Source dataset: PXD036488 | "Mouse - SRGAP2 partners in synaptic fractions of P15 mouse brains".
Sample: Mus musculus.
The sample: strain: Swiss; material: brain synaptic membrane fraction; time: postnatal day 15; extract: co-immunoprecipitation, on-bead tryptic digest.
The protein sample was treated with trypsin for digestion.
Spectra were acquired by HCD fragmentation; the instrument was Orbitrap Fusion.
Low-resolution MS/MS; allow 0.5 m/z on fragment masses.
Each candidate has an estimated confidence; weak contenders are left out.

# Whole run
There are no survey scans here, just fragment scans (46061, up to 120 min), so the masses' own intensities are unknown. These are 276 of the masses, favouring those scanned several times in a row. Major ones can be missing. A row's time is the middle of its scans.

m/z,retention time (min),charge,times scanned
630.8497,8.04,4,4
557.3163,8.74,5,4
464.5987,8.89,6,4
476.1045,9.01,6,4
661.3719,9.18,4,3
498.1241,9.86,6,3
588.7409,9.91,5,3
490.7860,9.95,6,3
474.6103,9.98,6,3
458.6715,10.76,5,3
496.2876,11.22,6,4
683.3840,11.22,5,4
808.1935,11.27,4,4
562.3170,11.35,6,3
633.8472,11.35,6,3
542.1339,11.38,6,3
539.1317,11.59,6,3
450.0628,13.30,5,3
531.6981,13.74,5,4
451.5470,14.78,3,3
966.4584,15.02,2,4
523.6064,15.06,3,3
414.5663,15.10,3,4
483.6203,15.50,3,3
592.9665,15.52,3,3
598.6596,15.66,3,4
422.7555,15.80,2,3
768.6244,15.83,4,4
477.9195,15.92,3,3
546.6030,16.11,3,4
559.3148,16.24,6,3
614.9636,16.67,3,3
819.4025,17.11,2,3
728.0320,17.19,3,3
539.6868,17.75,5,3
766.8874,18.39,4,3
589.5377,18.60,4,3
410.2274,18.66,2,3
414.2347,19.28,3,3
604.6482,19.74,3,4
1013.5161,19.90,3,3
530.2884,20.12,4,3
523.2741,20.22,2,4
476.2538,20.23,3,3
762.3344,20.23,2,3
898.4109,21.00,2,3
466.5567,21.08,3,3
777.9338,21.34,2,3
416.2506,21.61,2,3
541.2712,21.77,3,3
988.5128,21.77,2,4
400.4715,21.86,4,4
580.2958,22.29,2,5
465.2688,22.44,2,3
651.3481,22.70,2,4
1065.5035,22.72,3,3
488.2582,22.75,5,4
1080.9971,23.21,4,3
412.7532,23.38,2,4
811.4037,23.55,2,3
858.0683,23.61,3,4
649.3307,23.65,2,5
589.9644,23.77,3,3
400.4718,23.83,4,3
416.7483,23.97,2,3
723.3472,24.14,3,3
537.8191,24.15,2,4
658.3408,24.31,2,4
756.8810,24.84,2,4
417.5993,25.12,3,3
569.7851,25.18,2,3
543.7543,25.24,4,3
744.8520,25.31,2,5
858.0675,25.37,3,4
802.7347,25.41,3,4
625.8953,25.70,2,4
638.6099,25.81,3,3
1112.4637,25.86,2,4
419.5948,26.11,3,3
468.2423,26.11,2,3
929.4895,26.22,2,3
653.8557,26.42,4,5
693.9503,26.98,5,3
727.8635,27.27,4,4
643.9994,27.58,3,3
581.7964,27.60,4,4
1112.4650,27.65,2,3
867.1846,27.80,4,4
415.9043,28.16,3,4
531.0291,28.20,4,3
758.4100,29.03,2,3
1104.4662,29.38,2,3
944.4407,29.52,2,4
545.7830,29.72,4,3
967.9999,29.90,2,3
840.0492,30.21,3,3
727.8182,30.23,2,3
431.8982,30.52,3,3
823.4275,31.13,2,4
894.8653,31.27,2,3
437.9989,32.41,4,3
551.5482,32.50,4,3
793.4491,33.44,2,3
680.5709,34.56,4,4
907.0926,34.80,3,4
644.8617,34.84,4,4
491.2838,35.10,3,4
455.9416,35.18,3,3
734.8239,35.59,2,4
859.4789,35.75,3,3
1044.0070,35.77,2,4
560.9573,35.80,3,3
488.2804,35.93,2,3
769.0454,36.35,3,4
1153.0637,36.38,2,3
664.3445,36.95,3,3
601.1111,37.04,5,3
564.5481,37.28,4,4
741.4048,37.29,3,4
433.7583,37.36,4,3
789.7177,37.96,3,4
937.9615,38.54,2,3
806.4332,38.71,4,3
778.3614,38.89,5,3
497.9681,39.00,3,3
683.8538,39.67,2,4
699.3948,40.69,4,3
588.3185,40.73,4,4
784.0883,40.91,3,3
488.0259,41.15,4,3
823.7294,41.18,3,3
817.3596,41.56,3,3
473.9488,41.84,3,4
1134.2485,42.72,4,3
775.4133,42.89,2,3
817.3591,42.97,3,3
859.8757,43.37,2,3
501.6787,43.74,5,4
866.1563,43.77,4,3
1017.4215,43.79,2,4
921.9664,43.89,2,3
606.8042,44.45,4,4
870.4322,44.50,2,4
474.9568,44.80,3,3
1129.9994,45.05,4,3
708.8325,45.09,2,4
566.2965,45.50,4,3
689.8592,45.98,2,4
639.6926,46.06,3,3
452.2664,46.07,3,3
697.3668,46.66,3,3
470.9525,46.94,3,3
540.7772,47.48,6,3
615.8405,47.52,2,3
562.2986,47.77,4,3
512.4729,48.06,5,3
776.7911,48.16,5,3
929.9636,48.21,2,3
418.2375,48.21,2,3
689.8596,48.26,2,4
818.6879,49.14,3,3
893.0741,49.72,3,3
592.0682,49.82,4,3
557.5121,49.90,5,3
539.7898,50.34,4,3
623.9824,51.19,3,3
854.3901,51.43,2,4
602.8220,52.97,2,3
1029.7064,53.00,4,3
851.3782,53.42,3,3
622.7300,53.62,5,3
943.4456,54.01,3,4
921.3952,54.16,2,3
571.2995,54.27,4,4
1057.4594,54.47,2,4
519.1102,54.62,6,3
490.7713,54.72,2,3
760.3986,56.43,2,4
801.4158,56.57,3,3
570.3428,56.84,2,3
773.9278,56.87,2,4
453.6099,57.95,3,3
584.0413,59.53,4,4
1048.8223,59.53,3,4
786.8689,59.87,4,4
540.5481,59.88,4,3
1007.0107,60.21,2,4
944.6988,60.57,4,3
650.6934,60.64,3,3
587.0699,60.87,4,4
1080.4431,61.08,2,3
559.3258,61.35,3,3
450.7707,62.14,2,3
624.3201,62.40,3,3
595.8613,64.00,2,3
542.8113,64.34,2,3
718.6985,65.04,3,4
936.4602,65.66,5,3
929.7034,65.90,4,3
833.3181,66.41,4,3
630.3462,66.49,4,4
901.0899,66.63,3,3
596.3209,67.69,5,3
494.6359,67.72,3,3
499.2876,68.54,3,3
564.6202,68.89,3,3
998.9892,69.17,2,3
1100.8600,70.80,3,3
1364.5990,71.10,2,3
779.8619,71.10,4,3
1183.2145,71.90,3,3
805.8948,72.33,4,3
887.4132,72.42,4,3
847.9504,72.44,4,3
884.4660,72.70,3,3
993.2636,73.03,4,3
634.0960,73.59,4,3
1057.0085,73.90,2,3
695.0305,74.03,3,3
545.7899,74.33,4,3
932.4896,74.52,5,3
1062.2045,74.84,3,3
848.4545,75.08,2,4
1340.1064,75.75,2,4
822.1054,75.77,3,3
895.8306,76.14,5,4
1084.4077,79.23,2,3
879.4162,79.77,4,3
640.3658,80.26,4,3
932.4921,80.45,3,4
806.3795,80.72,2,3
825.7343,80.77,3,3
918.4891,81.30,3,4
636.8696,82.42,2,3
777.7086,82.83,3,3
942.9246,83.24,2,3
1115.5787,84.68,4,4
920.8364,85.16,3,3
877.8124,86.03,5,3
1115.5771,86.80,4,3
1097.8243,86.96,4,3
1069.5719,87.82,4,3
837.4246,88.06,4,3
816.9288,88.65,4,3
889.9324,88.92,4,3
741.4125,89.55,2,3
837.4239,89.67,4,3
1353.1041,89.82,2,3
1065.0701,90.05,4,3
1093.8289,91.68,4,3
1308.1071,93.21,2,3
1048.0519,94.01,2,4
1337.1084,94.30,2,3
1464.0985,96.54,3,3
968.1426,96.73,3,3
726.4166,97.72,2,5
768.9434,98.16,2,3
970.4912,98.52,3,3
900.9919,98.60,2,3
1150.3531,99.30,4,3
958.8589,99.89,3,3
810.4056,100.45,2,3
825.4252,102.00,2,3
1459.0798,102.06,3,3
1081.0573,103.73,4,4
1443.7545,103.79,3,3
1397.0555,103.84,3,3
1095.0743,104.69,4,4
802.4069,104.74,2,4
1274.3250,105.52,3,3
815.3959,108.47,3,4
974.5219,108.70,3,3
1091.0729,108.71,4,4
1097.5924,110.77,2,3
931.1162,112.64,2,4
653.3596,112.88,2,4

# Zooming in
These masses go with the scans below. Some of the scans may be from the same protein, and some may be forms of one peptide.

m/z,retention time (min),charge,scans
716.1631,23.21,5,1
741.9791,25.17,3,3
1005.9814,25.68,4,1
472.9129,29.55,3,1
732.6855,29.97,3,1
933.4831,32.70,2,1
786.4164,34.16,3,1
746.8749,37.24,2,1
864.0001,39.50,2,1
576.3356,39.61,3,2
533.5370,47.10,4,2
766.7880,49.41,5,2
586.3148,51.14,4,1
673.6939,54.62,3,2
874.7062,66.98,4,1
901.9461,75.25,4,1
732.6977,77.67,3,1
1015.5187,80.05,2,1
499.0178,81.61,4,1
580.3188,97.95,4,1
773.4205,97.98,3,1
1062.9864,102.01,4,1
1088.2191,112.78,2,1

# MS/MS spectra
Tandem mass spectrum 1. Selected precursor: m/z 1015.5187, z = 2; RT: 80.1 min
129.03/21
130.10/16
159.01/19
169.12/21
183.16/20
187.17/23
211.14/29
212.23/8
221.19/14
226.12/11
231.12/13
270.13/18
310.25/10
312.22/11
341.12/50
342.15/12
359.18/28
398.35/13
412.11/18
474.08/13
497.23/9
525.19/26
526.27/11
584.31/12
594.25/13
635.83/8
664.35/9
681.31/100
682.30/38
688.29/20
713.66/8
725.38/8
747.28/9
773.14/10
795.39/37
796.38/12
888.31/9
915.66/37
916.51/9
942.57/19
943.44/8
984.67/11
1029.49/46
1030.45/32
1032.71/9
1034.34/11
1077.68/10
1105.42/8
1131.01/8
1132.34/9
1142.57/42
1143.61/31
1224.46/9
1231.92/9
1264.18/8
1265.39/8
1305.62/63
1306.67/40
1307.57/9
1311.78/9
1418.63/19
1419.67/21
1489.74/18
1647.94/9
Peptide call: SLPAGDALYLSFNPPQPSR
P(correct): 99%
Next best: none close
Protein: Rho guanine nucleotide exchange factor 2 (Arhgef2, Q60875)
Explained peaks: [(681.31, "y6"), (1305.62, "y11"), (341.12, "a4 or y3-H2O"), (1029.49, "y9"), (1142.57, "y10"), (1306.67, "y11 isotope"), (682.30, "y6 isotope"), (915.66, "y17++"), (795.39, "y7"), (1030.45, "y9 isotope"), (1143.61, "y10 isotope"), (359.18, "y3"), (1419.67, "y12 isotope"), (183.16, "b2-H2O"), (1418.63, "y12"), (942.57, "y8"), (1489.74, "y13"), (270.13, "a3"), (594.25, "b7-H2O"), (584.31, "y5"), (796.38, "y7 isotope"), (664.35, "y6-NH3"), (888.31, "b9"), (943.44, "y8 isotope"), (725.38, "b8")]

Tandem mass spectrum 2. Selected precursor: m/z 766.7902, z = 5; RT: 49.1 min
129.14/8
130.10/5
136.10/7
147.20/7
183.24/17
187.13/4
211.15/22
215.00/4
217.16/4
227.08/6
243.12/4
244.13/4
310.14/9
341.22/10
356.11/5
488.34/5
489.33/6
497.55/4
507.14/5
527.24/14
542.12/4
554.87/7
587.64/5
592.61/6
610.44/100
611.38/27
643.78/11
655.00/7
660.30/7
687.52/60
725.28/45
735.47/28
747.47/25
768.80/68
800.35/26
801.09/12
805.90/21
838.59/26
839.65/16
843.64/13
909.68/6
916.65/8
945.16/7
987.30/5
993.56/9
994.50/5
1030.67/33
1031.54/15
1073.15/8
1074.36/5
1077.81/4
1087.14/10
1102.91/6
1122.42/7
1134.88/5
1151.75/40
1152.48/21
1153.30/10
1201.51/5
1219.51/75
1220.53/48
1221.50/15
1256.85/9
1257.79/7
Peptide call: no confident match

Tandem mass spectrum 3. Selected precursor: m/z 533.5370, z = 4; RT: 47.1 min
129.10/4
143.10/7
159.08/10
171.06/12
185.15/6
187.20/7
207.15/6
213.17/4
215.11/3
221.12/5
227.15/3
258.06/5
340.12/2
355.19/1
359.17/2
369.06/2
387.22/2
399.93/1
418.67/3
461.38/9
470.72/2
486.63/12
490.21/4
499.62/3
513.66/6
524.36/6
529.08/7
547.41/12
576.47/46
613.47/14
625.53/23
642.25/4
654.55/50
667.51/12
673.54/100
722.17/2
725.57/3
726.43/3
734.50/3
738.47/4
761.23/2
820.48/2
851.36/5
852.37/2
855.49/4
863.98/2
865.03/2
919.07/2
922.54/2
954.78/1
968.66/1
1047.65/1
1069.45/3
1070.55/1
Peptide call: LGSFSTAAEELARRPGELAR
P(correct): 95%
Next best: none close
Protein: Disabled homolog 2-interacting protein (Dab2ip, Q3UHC7)
Explained peaks: [(673.54, "y19+++"), (654.55, "y18+++"), (576.47, "y16+++"), (625.53, "y17+++ or y11-H2O++"), (547.41, "y15+++"), (171.06, "b2"), (667.51, "b13++"), (529.08, "precursor-H2O++++"), (143.10, "a2"), (258.06, "b3"), (642.25, "y6"), (734.50, "y13++"), (359.17, "y3"), (863.98, "y16++"), (820.48, "y15++")]

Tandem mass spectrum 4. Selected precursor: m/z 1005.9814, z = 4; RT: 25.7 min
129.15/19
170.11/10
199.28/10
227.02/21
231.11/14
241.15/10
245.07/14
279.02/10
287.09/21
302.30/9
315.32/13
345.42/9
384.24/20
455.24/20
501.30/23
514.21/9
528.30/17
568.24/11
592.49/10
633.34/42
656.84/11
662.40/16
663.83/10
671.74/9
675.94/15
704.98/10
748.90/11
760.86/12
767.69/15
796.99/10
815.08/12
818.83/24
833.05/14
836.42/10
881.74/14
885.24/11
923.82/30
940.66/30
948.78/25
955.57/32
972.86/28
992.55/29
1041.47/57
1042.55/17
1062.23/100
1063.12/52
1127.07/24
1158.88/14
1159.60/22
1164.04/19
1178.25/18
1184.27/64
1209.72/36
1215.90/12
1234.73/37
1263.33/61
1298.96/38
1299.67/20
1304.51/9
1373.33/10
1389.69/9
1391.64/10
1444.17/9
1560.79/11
Peptide call: VNTKAPETEAPASQAGTDEPEPEGTAVQVQENQDTRPK as its M+1 isotope
P(correct): 65%
Next best: none close
Protein: Melanoma-associated antigen D1 (Maged2, Q9ER67), if the peptide is right
Explained peaks: [(1062.23, "y19++"), (1184.27, "y21++"), (1263.33, "y23++"), (1041.47, "b10"), (1298.96, "y24++"), (1234.73, "y22++"), (1209.72, "b12"), (940.66, "b19-H2O++"), (501.30, "y4"), (287.09, "a3"), (129.15, "y1-H2O"), (1042.55, "b10 isotope"), (315.32, "b3"), (885.24, "b18++"), (671.74, "y11++"), (514.21, "b5"), (1444.17, "b29-H2O++")]

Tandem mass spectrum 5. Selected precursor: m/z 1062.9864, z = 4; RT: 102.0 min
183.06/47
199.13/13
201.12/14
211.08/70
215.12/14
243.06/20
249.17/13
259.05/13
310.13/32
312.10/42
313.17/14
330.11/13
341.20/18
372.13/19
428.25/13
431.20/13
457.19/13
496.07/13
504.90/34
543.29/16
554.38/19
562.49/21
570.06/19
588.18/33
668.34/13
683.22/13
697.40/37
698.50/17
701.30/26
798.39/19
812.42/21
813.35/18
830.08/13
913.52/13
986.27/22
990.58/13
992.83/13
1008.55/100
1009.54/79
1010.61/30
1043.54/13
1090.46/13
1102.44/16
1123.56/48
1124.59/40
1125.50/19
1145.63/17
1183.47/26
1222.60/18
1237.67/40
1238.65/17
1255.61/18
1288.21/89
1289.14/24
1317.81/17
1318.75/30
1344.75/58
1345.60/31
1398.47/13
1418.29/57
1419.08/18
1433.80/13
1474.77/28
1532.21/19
Peptide call: LSEEEILENQDLFLTSEATDYGRQLHDDYFYHDEL as its M+1 isotope
P(correct): 90%
Next best: none close
Protein: Reticulocalbin-2 (Rcn2, Q8BP92)
Explained peaks: [(1288.21, "y21++"), (1344.75, "y22++"), (1418.29, "y23++"), (183.06, "b2-H2O"), (312.10, "b3-H2O"), (1237.67, "y20++"), (588.18, "b5"), (1318.75, "b23-H2O++"), (1474.77, "y24++"), (701.30, "b6"), (1183.47, "y29+++"), (986.27, "y7"), (243.06, "y2-H2O"), (1532.21, "y25++"), (570.06, "b5-H2O"), (1145.63, "y28+++"), (201.12, "b2"), (683.22, "b6-H2O"), (330.11, "b3"), (431.20, "a4"), (1043.54, "y16++")]

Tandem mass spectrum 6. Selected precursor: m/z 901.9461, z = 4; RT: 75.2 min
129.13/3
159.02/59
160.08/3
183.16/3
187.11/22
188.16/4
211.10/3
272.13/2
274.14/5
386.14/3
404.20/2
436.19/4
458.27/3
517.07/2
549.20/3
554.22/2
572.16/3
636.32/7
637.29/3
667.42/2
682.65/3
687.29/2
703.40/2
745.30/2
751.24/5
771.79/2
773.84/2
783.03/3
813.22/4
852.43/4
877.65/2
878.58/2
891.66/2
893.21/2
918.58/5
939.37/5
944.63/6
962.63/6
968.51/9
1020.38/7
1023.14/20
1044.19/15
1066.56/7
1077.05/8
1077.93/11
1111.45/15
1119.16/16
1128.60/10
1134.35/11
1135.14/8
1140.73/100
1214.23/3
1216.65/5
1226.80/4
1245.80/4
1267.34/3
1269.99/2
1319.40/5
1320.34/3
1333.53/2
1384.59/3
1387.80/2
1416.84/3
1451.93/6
Peptide call: SVSTTNIAGHFNDESPLGLRQILSQSTDSLNM[Oxidation]R
P(correct): 99%
Next best: none close
Protein: Rho guanine nucleotide exchange factor 2 (Arhgef2, Q60875)
Explained peaks: [(159.02, "a2"), (187.11, "b2"), (1023.14, "y18++"), (1044.19, "y28+++"), (1111.45, "y30+++"), (1134.35, "y31-H2O+++"), (1077.93, "y29+++"), (968.51, "b10"), (636.32, "y5"), (1066.56, "y19++"), (1451.93, "y26++"), (751.24, "y6"), (939.37, "y8"), (274.14, "b3"), (852.43, "y7"), (436.19, "y3"), (1245.80, "y22++"), (637.29, "y5 isotope"), (458.27, "b5-H2O"), (549.20, "y4"), (1387.80, "y24++"), (703.40, "b7")]

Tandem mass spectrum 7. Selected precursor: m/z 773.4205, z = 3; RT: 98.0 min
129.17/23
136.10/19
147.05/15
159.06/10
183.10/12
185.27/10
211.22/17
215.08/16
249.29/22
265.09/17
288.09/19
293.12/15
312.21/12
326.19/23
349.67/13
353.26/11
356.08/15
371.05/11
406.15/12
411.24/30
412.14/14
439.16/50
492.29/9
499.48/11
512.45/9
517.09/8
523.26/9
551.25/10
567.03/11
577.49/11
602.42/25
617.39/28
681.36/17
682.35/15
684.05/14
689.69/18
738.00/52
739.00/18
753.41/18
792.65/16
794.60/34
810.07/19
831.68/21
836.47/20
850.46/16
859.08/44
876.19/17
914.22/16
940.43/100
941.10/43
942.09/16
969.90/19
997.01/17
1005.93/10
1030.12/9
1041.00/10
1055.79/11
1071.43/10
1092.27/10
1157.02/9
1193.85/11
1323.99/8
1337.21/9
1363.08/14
Peptide call: [Gln->pyro-Glu]-QDVIYELIQTELHHVRTLK
P(correct): 99%
Next best: none close
Protein: Rho guanine nucleotide exchange factor 2 (Arhgef2, Q60875)
Explained peaks: [(940.43, "y15++"), (738.00, "y12++"), (439.16, "b4"), (859.08, "y14++"), (794.60, "y13++"), (411.24, "a4"), (617.39, "y10++"), (602.42, "b5"), (129.17, "y1-H2O"), (326.19, "b3"), (136.10, "immonium Y"), (753.41, "y6"), (681.36, "y11++"), (997.01, "y16++"), (147.05, "y1"), (567.03, "y9++"), (1030.12, "b17++")]

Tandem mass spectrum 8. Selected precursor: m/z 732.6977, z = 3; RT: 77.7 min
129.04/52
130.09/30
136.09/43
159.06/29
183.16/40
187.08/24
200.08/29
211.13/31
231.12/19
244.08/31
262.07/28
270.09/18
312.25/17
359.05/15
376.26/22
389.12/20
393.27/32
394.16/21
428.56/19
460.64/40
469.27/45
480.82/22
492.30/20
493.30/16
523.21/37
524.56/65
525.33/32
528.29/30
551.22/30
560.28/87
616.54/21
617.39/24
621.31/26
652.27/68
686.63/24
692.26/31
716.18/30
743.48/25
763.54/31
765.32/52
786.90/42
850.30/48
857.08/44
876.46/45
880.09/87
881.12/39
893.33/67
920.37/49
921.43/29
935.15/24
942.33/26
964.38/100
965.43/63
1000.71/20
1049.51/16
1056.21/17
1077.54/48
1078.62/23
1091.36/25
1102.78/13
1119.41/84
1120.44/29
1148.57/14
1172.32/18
Peptide call: MIRGM[Oxidation]SIDQALAQLEFNDK
P(correct): 85%
Next best: M[Oxidation]IRGMSIDQALAQLEFNDK, probability 15%
The doubt is over which residue is modified.
Protein: Large ribosomal subunit protein uL22m (Mrpl22, Q8BU88)
Explained peaks under the best match: [(964.38, "y8"), (560.28, "b10++"), (1119.41, "b10"), (652.27, "y5"), (893.33, "y7"), (524.56, "b9++"), (965.43, "y8 isotope"), (129.04, "y1-H2O"), (765.32, "y6"), (920.37, "b8"), (1077.54, "y9"), (460.64, "b8++"), (523.21, "y4"), (692.26, "b6"), (716.18, "b13++"), (921.43, "b8 isotope"), (1120.44, "b10 isotope"), (262.07, "y2"), (1078.62, "y9 isotope"), (376.26, "y3"), (359.05, "y3-NH3"), (1148.57, "y10")]

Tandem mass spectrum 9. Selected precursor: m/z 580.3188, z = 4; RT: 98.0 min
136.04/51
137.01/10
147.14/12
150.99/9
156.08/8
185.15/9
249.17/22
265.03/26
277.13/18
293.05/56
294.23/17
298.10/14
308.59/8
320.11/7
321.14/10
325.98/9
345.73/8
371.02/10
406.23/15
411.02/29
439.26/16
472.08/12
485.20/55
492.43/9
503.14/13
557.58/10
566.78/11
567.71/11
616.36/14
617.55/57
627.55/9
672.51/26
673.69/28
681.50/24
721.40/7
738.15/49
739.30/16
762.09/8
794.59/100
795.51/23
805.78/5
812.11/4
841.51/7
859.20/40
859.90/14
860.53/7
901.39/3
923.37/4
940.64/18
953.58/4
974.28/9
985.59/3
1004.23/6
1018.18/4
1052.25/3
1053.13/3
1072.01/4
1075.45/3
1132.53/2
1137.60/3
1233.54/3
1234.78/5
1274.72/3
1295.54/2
The same neutral mass as scan 7, at another charge and at about the same time. Shared peaks include scan 7's y1, y9++, y10++, y11++, y12++, y13++, y14++ and y15++.
Peptide call: [Gln->pyro-Glu]-QDVIYELIQTELHHVRTLK
P(correct): 99%
Next best: none close
Protein: Rho guanine nucleotide exchange factor 2 (Arhgef2, Q60875)
Explained peaks: [(794.59, "y13++"), (617.55, "y10++"), (136.04, "immonium Y"), (738.15, "y12++"), (859.20, "y14++"), (672.51, "y11-H2O++"), (681.50, "y11++"), (940.64, "y15++"), (439.26, "b4"), (298.10, "a3"), (616.36, "y5"), (147.14, "y1"), (566.78, "y9++"), (627.55, "y15+++"), (492.43, "y12+++"), (325.98, "b3"), (985.59, "y8-H2O"), (1233.54, "y10"), (901.39, "b15++"), (1132.53, "y9")]

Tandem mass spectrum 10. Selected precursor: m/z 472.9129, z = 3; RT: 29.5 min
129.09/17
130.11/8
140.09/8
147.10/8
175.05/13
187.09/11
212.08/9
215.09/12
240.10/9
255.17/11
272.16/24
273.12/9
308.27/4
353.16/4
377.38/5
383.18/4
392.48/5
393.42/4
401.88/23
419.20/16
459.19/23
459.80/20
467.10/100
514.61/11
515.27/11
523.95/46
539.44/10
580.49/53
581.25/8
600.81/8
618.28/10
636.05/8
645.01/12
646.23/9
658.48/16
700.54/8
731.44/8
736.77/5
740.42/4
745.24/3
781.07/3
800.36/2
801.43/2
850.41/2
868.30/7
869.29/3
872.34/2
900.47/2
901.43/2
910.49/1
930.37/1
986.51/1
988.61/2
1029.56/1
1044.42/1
Peptide call: QELEDRNIFPR
P(correct): 99%
Next best: none close
Protein: Phosphatase and actin regulator 3 (Phactr3, Q8BYK5)
Explained peaks: [(467.10, "precursor-H2O+++"), (580.49, "y9++"), (523.95, "y8++"), (272.16, "y2"), (401.88, "y6++"), (459.19, "y7++"), (419.20, "y3"), (175.05, "y1"), (645.01, "y10++"), (255.17, "y2-NH3"), (240.10, "b2-H2O"), (868.30, "b7-NH3"), (308.27, "b5++"), (353.16, "b3-H2O"), (869.29, "b7-NH3 isotope")]

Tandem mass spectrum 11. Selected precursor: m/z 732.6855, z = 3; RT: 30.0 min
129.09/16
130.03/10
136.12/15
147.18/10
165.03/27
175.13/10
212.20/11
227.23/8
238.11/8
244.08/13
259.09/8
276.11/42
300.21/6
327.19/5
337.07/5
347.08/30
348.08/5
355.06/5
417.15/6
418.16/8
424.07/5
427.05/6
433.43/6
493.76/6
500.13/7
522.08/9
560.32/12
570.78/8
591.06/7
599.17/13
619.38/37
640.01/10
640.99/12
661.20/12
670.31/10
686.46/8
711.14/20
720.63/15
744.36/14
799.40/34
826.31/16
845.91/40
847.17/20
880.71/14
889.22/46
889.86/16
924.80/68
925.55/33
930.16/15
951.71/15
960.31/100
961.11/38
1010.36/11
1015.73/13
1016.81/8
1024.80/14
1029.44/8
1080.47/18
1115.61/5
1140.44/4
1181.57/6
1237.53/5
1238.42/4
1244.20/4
Peptide call: DQQNLPYGVTPASPSGHSQGR
P(correct): 90%
Next best: none close
Protein: Serine/threonine-protein kinase MARK2 (Mark2, Q05512)
Explained peaks: [(799.40, "y16++"), (847.17, "y17-H2O++"), (1080.47, "y11"), (136.12, "immonium Y"), (244.08, "b2"), (599.17, "b5"), (1015.73, "b9"), (640.99, "y13++"), (175.13, "y1"), (686.46, "b13++"), (1016.81, "b9 isotope"), (1181.57, "y12")]

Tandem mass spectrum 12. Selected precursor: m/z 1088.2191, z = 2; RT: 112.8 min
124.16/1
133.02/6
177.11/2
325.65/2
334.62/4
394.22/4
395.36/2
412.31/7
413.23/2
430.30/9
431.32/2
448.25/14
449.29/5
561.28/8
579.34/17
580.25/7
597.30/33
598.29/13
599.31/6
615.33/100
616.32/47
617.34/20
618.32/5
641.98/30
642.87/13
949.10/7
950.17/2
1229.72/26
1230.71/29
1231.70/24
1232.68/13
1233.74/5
Peptide call: unidentified

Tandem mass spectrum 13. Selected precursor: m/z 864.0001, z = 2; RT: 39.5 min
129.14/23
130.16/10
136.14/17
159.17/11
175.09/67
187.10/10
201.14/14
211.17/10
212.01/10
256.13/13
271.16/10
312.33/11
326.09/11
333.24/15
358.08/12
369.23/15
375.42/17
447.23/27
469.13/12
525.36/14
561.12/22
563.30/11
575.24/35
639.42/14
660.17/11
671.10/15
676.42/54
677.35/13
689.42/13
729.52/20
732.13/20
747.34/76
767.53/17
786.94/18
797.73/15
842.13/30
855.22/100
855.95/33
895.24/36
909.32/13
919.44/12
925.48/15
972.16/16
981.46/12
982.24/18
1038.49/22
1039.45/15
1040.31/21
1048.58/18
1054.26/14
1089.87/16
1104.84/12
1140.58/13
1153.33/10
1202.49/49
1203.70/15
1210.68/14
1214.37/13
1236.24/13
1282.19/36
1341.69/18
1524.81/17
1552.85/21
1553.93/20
Peptide call: AALLRNNTALQSVSLR
P(correct): 99%
Next best: none close
Protein: Rho guanine nucleotide exchange factor 2 (Arhgef2, Q60875)
Explained peaks: [(855.22, "precursor-H2O++"), (175.09, "y1"), (1202.49, "y11"), (855.95, "precursor-NH3++"), (561.12, "y5"), (1038.49, "b10"), (1552.85, "b15"), (1553.93, "b15 isotope"), (1341.69, "y12-NH3"), (375.42, "y3"), (369.23, "b4"), (1039.45, "b10 isotope"), (925.48, "b9"), (525.36, "b5"), (639.42, "b6"), (256.13, "b3"), (689.42, "y6"), (358.08, "y3-NH3"), (271.16, "y2-NH3")]

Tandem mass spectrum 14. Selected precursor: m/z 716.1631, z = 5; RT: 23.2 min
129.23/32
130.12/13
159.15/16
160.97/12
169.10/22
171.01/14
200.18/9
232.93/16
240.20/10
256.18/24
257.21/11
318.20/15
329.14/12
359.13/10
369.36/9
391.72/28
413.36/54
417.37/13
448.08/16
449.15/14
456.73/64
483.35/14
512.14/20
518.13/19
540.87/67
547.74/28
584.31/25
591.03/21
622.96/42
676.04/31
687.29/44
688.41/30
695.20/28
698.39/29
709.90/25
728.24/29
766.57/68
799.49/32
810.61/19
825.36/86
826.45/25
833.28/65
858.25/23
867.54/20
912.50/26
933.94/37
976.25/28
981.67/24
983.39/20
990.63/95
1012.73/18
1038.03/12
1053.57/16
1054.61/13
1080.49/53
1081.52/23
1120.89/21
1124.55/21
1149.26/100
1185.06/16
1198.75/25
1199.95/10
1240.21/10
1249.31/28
Peptide call: STFHAGQLRQVRDQQNLPYGVTPASPSGHSQGR
P(correct): 90%
Next best: none close
Protein: Serine/threonine-protein kinase MARK2 (Mark2, Q05512)
Explained peaks: [(1149.26, "b20++"), (990.63, "b17++"), (825.36, "y8"), (766.57, "b20+++"), (540.87, "y11++"), (833.28, "b22+++"), (456.73, "y9++"), (413.36, "y8++"), (1080.49, "y11"), (622.96, "b16+++"), (933.94, "b16++"), (799.49, "y16++"), (728.24, "y7"), (1249.31, "b22++"), (912.50, "y9"), (584.31, "y5"), (1198.75, "b21++"), (826.45, "y8 isotope"), (981.67, "b17-H2O++"), (1081.52, "y11 isotope"), (1120.89, "b19++"), (983.39, "y10"), (318.20, "b3-H2O"), (171.01, "b2-H2O"), (160.97, "a2"), (1240.21, "b22-H2O++")]

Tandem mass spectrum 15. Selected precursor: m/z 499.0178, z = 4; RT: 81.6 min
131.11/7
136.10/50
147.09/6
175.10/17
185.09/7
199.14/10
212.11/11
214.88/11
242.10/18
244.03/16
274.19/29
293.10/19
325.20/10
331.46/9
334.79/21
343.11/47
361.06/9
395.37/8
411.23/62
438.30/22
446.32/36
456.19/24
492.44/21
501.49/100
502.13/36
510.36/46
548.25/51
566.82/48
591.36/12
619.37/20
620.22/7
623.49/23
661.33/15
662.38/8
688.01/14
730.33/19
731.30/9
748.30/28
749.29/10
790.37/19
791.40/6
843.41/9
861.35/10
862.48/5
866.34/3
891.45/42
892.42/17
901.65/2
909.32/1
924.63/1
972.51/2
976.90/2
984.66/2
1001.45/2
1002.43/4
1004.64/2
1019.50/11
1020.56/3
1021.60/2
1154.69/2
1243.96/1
Peptide call: QDVIYELIQTELHHVR
P(correct): 99%
Next best: none close
Protein: Rho guanine nucleotide exchange factor 2 (Arhgef2, Q60875)
Explained peaks: [(411.23, "y3"), (548.25, "y4"), (136.10, "immonium Y"), (566.82, "y9++"), (343.11, "b3"), (510.36, "y8++"), (891.45, "y7"), (446.32, "y7++"), (274.19, "y2"), (748.30, "b6"), (456.19, "b4"), (623.49, "y10++"), (619.37, "b5"), (730.33, "b6-H2O"), (790.37, "y6"), (892.42, "y7 isotope"), (175.10, "y1"), (244.03, "b2"), (661.33, "y5"), (688.01, "y11++"), (1019.50, "y8"), (325.20, "b3-H2O"), (749.29, "b6 isotope"), (861.35, "b7"), (843.41, "b7-H2O"), (662.38, "y5 isotope"), (620.22, "b5 isotope"), (791.40, "y6 isotope"), (862.48, "b7 isotope"), (1002.43, "y8-NH3"), (866.34, "y14-H2O++"), (1020.56, "y8 isotope"), (1001.45, "y8-H2O")]

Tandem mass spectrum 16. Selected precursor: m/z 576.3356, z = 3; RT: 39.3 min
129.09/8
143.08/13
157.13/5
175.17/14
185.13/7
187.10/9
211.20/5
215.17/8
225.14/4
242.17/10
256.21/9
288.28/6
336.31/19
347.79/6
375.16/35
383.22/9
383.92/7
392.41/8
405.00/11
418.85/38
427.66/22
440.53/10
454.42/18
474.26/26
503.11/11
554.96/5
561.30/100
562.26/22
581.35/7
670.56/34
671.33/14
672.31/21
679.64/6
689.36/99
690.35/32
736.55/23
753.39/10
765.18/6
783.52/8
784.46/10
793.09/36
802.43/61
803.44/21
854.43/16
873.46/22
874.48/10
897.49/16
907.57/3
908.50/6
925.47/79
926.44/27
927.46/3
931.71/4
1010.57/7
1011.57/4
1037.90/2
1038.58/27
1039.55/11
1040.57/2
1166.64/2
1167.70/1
The same neutral mass as scan 13, in a different charge state and at about the same time. Shared peaks include that scan's b3, b9, b10, y1, y3, y5 and y6.
Peptide call: AALLRNNTALQSVSLR
P(correct): 99%
Next best: none close
Protein: Rho guanine nucleotide exchange factor 2 (Arhgef2, Q60875)
Explained peaks: [(561.30, "y5"), (689.36, "y6"), (925.47, "b9"), (802.43, "y7"), (418.85, "b8-H2O++"), (793.09, "y14++"), (375.16, "y3"), (690.35, "y6 isotope"), (926.44, "b9 isotope"), (1038.58, "b10"), (474.26, "y4"), (736.55, "y13++"), (562.26, "y5 isotope"), (873.46, "y8"), (427.66, "b8++"), (672.31, "y6-NH3"), (803.44, "y7 isotope"), (454.42, "b9-H2O++"), (854.43, "b8"), (175.17, "y1"), (143.08, "b2"), (1039.55, "b10 isotope"), (753.39, "b7"), (874.48, "y8 isotope"), (256.21, "b3"), (185.13, "b4++"), (908.50, "b9-NH3"), (288.28, "y2"), (157.13, "y1-H2O"), (907.57, "b9-H2O"), (1166.64, "b11"), (1167.70, "b11 isotope")]

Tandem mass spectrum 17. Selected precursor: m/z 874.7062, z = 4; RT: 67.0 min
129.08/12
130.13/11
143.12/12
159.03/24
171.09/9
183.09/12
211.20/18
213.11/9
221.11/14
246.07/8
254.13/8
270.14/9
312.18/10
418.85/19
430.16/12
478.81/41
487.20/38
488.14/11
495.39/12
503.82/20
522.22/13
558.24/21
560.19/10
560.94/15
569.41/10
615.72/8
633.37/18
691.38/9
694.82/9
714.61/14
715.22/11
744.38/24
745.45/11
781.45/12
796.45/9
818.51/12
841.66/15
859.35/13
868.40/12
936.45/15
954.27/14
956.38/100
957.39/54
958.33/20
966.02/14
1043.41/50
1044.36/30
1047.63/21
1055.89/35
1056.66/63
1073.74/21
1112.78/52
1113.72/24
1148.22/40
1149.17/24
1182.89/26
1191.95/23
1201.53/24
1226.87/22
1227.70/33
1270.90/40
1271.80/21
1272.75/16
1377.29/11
Peptide call: GRTPPTLLSTLQYPRPSSGTLASASPDWAGPGTR
P(correct): 99%
Next best: none close
Protein: Disabled homolog 2-interacting protein (Dab2ip, Q3UHC7)
Explained peaks: [(956.38, "y9"), (957.39, "y9 isotope"), (1112.78, "b21++"), (1043.41, "y10"), (478.81, "y9++"), (1270.90, "b25++"), (1148.22, "b22++"), (487.20, "y5"), (1055.89, "b20++"), (1044.36, "y10 isotope"), (159.03, "immonium W"), (744.38, "y7"), (1201.53, "y12"), (1191.95, "b23++"), (558.24, "y6"), (418.85, "b8++"), (633.37, "b12++"), (859.35, "y8"), (522.22, "y10++"), (430.16, "y4"), (818.51, "b8-H2O or b24+++"), (745.45, "y7 isotope"), (488.14, "y5 isotope"), (569.41, "b11++"), (246.07, "b5-H2O++")]

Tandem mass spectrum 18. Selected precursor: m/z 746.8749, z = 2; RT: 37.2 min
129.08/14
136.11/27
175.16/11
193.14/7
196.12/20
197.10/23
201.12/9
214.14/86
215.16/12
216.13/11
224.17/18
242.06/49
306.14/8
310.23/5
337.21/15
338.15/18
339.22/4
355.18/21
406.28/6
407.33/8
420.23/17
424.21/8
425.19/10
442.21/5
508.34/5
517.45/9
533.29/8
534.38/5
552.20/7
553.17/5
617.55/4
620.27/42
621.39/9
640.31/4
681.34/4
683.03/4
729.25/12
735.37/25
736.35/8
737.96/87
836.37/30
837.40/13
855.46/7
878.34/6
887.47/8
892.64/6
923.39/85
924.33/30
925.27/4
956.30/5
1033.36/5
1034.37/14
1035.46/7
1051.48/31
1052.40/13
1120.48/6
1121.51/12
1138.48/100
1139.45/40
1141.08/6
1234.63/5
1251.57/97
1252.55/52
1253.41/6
Peptide call: QILSQSTDSLNMR
P(correct): 99%
Next best: none close
Protein: Rho guanine nucleotide exchange factor 2 (Arhgef2, Q60875)
Explained peaks: [(1138.48, "y10"), (1251.57, "y11"), (737.96, "precursor-H2O++"), (214.14, "a2"), (923.39, "y8"), (1252.55, "y11 isotope"), (242.06, "b2"), (620.27, "y5"), (1139.45, "y10 isotope"), (1051.48, "y9"), (836.37, "y7"), (924.33, "y8 isotope"), (735.37, "y6"), (355.18, "b3"), (224.17, "b2-H2O"), (338.15, "b3-NH3"), (420.23, "y3"), (337.21, "b3-H2O"), (1034.37, "y9-NH3"), (837.40, "y7 isotope"), (1052.40, "y9 isotope"), (1121.51, "y10-NH3"), (175.16, "y1"), (425.19, "b4-NH3"), (517.45, "y9-H2O++"), (621.39, "y5 isotope"), (736.35, "y6 isotope"), (306.14, "y2"), (533.29, "y4"), (424.21, "b4-H2O"), (552.20, "b5-H2O"), (1035.46, "y9-NH3 isotope"), (855.46, "b8-H2O"), (1120.48, "y10-H2O"), (1033.36, "y9-H2O"), (1234.63, "y11-NH3"), (442.21, "b4"), (640.31, "b6-NH3"), (683.03, "y12++")]

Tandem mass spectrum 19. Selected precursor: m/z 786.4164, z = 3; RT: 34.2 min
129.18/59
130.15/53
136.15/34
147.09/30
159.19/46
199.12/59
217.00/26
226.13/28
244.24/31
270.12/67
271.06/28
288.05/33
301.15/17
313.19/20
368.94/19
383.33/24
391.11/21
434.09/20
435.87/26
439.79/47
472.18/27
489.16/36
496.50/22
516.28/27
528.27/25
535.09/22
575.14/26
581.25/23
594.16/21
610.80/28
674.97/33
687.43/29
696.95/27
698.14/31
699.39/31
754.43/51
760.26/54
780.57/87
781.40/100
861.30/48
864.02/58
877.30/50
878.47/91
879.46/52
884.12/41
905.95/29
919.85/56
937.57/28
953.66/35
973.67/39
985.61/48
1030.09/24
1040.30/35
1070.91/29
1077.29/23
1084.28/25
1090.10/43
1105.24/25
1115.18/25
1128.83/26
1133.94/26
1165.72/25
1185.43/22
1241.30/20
Peptide call: QDIDKQYVGFATLPNQVHRK
P(correct): 99%
Next best: none close
Protein: Septin-5 (Septin5, Q9Z2Q6)
Explained peaks: [(781.40, "y6"), (878.47, "y7"), (780.57, "precursor-H2O+++"), (270.12, "y4++"), (136.15, "immonium Y"), (244.24, "b2"), (147.09, "y1"), (226.13, "b2-H2O"), (472.18, "b4"), (1115.18, "y19++"), (496.50, "y8++"), (391.11, "y6++")]

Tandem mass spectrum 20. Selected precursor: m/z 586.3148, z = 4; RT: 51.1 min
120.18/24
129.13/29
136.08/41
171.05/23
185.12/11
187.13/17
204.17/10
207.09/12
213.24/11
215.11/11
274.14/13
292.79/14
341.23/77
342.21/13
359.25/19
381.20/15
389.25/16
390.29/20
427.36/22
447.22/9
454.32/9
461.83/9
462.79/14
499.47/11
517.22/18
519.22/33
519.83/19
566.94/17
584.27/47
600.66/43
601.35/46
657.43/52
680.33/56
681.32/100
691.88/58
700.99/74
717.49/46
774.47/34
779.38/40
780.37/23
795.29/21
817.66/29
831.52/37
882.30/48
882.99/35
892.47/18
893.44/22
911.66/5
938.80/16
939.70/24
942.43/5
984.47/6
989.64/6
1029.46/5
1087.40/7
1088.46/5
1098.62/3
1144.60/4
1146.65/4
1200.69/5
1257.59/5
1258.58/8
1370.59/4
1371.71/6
Compared with scan 1, this peptide measures about 312.21 Da heavier. Recurring here: scan 1's y3, y5, y7, y8 and y9. Moved by the same mass: scan 1's b9 to 1200.69 (b11 here).
Peptide call: RRSLPAGDALYLSFNPPQPSR
P(correct): 99%
Next best: none close
Protein: Rho guanine nucleotide exchange factor 2 (Arhgef2, Q60875)
Explained peaks: [(681.32, "y6 or b6"), (341.23, "b6++ or y6++"), (700.99, "b13++"), (691.88, "b13-H2O++"), (657.43, "b12++"), (584.27, "y5"), (600.66, "b11++"), (136.08, "immonium Y"), (831.52, "y15++ or b15++"), (774.47, "b14++"), (519.22, "b10++"), (129.13, "a1"), (120.18, "immonium F"), (427.36, "b8++"), (795.29, "y7"), (359.25, "y3"), (462.79, "b9++"), (292.79, "y5++"), (1029.46, "y9"), (942.43, "y8"), (1200.69, "b11")]

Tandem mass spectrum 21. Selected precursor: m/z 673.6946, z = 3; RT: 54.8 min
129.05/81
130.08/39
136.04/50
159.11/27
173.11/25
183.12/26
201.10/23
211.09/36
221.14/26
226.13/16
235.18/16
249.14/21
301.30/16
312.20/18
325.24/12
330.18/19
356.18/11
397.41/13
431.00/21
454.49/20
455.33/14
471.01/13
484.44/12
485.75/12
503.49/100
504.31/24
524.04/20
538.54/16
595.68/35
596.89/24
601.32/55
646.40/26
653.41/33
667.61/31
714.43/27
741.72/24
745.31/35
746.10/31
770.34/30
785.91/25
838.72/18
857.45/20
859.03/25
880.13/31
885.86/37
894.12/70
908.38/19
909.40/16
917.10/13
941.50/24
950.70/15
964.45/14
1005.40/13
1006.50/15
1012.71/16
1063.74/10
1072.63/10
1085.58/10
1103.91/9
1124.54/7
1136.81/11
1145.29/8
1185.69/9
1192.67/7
Peptide call: no peptide assigned

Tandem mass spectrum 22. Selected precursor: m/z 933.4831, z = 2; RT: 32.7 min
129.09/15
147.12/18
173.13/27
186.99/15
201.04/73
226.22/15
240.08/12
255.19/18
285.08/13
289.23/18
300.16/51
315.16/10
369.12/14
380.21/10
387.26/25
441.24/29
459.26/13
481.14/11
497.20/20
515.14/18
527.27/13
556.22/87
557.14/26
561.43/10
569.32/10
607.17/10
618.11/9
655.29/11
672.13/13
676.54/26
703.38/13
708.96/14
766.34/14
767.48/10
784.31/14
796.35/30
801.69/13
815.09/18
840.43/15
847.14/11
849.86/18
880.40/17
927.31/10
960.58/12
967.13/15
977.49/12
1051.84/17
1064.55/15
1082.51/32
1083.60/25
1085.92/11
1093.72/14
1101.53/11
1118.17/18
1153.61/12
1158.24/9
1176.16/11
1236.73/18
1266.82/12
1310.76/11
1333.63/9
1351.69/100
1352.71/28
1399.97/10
Peptide call: unassigned

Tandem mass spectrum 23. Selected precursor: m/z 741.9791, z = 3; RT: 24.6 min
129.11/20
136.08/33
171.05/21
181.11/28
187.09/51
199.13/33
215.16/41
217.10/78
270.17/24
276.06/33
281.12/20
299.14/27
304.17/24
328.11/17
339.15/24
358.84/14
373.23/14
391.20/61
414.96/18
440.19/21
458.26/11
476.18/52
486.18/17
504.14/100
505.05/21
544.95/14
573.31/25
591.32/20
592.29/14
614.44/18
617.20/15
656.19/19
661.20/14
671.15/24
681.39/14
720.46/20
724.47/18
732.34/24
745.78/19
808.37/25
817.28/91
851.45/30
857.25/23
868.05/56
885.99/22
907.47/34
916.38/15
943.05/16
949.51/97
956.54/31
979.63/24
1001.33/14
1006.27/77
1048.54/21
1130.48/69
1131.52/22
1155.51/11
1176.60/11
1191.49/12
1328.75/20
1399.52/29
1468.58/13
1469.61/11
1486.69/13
Peptide call: M[Oxidation]QDIPEETESRDGEPTASES
P(correct): 90%
Next best: none close
Protein: Rho guanine nucleotide exchange factor 2 (Arhgef2, Q60875)
Explained peaks: [(504.14, "b4"), (817.28, "b14++"), (217.10, "y2-H2O"), (391.20, "b3"), (476.18, "y5-H2O or a4"), (907.47, "b16-H2O++"), (276.06, "b2"), (573.31, "y6-H2O or a5"), (808.37, "b14-H2O++"), (304.17, "y3-H2O"), (505.05, "b4 isotope"), (1048.54, "y10"), (591.32, "y6"), (720.46, "y7"), (724.47, "b12++"), (486.18, "b4-H2O"), (943.05, "b17-H2O++"), (916.38, "b16++"), (373.23, "b3-H2O"), (1176.60, "b10")]

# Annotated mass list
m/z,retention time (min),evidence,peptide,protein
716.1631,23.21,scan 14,STFHAGQLRQVRDQQNLPYGVTPASPSGHSQGR,Mark2
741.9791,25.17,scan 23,M[Oxidation]QDIPEETESRDGEPTASES,Arhgef2
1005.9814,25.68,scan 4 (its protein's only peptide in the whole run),VNTKAPETEAPASQAGTDEPEPEGTAVQVQENQDTRPK as its M+1 isotope (uncertain),"Maged2, if the peptide is right (rests on one peptide)"
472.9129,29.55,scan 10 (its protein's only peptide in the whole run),QELEDRNIFPR,Phactr3 (rests on one peptide)
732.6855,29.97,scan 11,DQQNLPYGVTPASPSGHSQGR,Mark2
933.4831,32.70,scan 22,unlabelled,-
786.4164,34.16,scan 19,QDIDKQYVGFATLPNQVHRK,Septin5
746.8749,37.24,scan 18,QILSQSTDSLNMR,Arhgef2
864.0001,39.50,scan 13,AALLRNNTALQSVSLR,Arhgef2
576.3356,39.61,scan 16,AALLRNNTALQSVSLR,Arhgef2
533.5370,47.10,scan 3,LGSFSTAAEELARRPGELAR,Dab2ip
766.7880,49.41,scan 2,unlabelled,-
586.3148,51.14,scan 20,RRSLPAGDALYLSFNPPQPSR,Arhgef2
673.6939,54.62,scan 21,unlabelled,-
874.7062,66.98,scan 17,GRTPPTLLSTLQYPRPSSGTLASASPDWAGPGTR,Dab2ip
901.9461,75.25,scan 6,SVSTTNIAGHFNDESPLGLRQILSQSTDSLNM[Oxidation]R,Arhgef2
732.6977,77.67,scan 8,MIRGM[Oxidation]SIDQALAQLEFNDK (site uncertain),Mrpl22
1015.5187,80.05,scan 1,SLPAGDALYLSFNPPQPSR,Arhgef2
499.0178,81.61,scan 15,QDVIYELIQTELHHVR,Arhgef2
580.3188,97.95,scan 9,[Gln->pyro-Glu]-QDVIYELIQTELHHVRTLK,Arhgef2
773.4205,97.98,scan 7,[Gln->pyro-Glu]-QDVIYELIQTELHHVRTLK,Arhgef2
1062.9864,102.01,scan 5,LSEEEILENQDLFLTSEATDYGRQLHDDYFYHDEL as its M+1 isotope,Rcn2
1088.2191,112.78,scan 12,unlabelled,-

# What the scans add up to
- Scans 1, 6, 7, 9, 13, 15, 16, 18, 20 and 23: 8 peptides of Rho guanine nucleotide exchange factor 2 (Arhgef2, Q60875). These scans cover residues 96-111, 149-181, 238-256, 883-903 and 966-985 of its 985 residues.
- Scans 3 and 17: 2 peptides of Disabled homolog 2-interacting protein (Dab2ip, Q3UHC7). These scans cover residues 872-891 and 933-966 of its 1189 residues.
- Scans 11 and 14: 2 peptides of Serine/threonine-protein kinase MARK2 (Mark2, Q05512). These scans cover residues 592-624 of its 776 residues.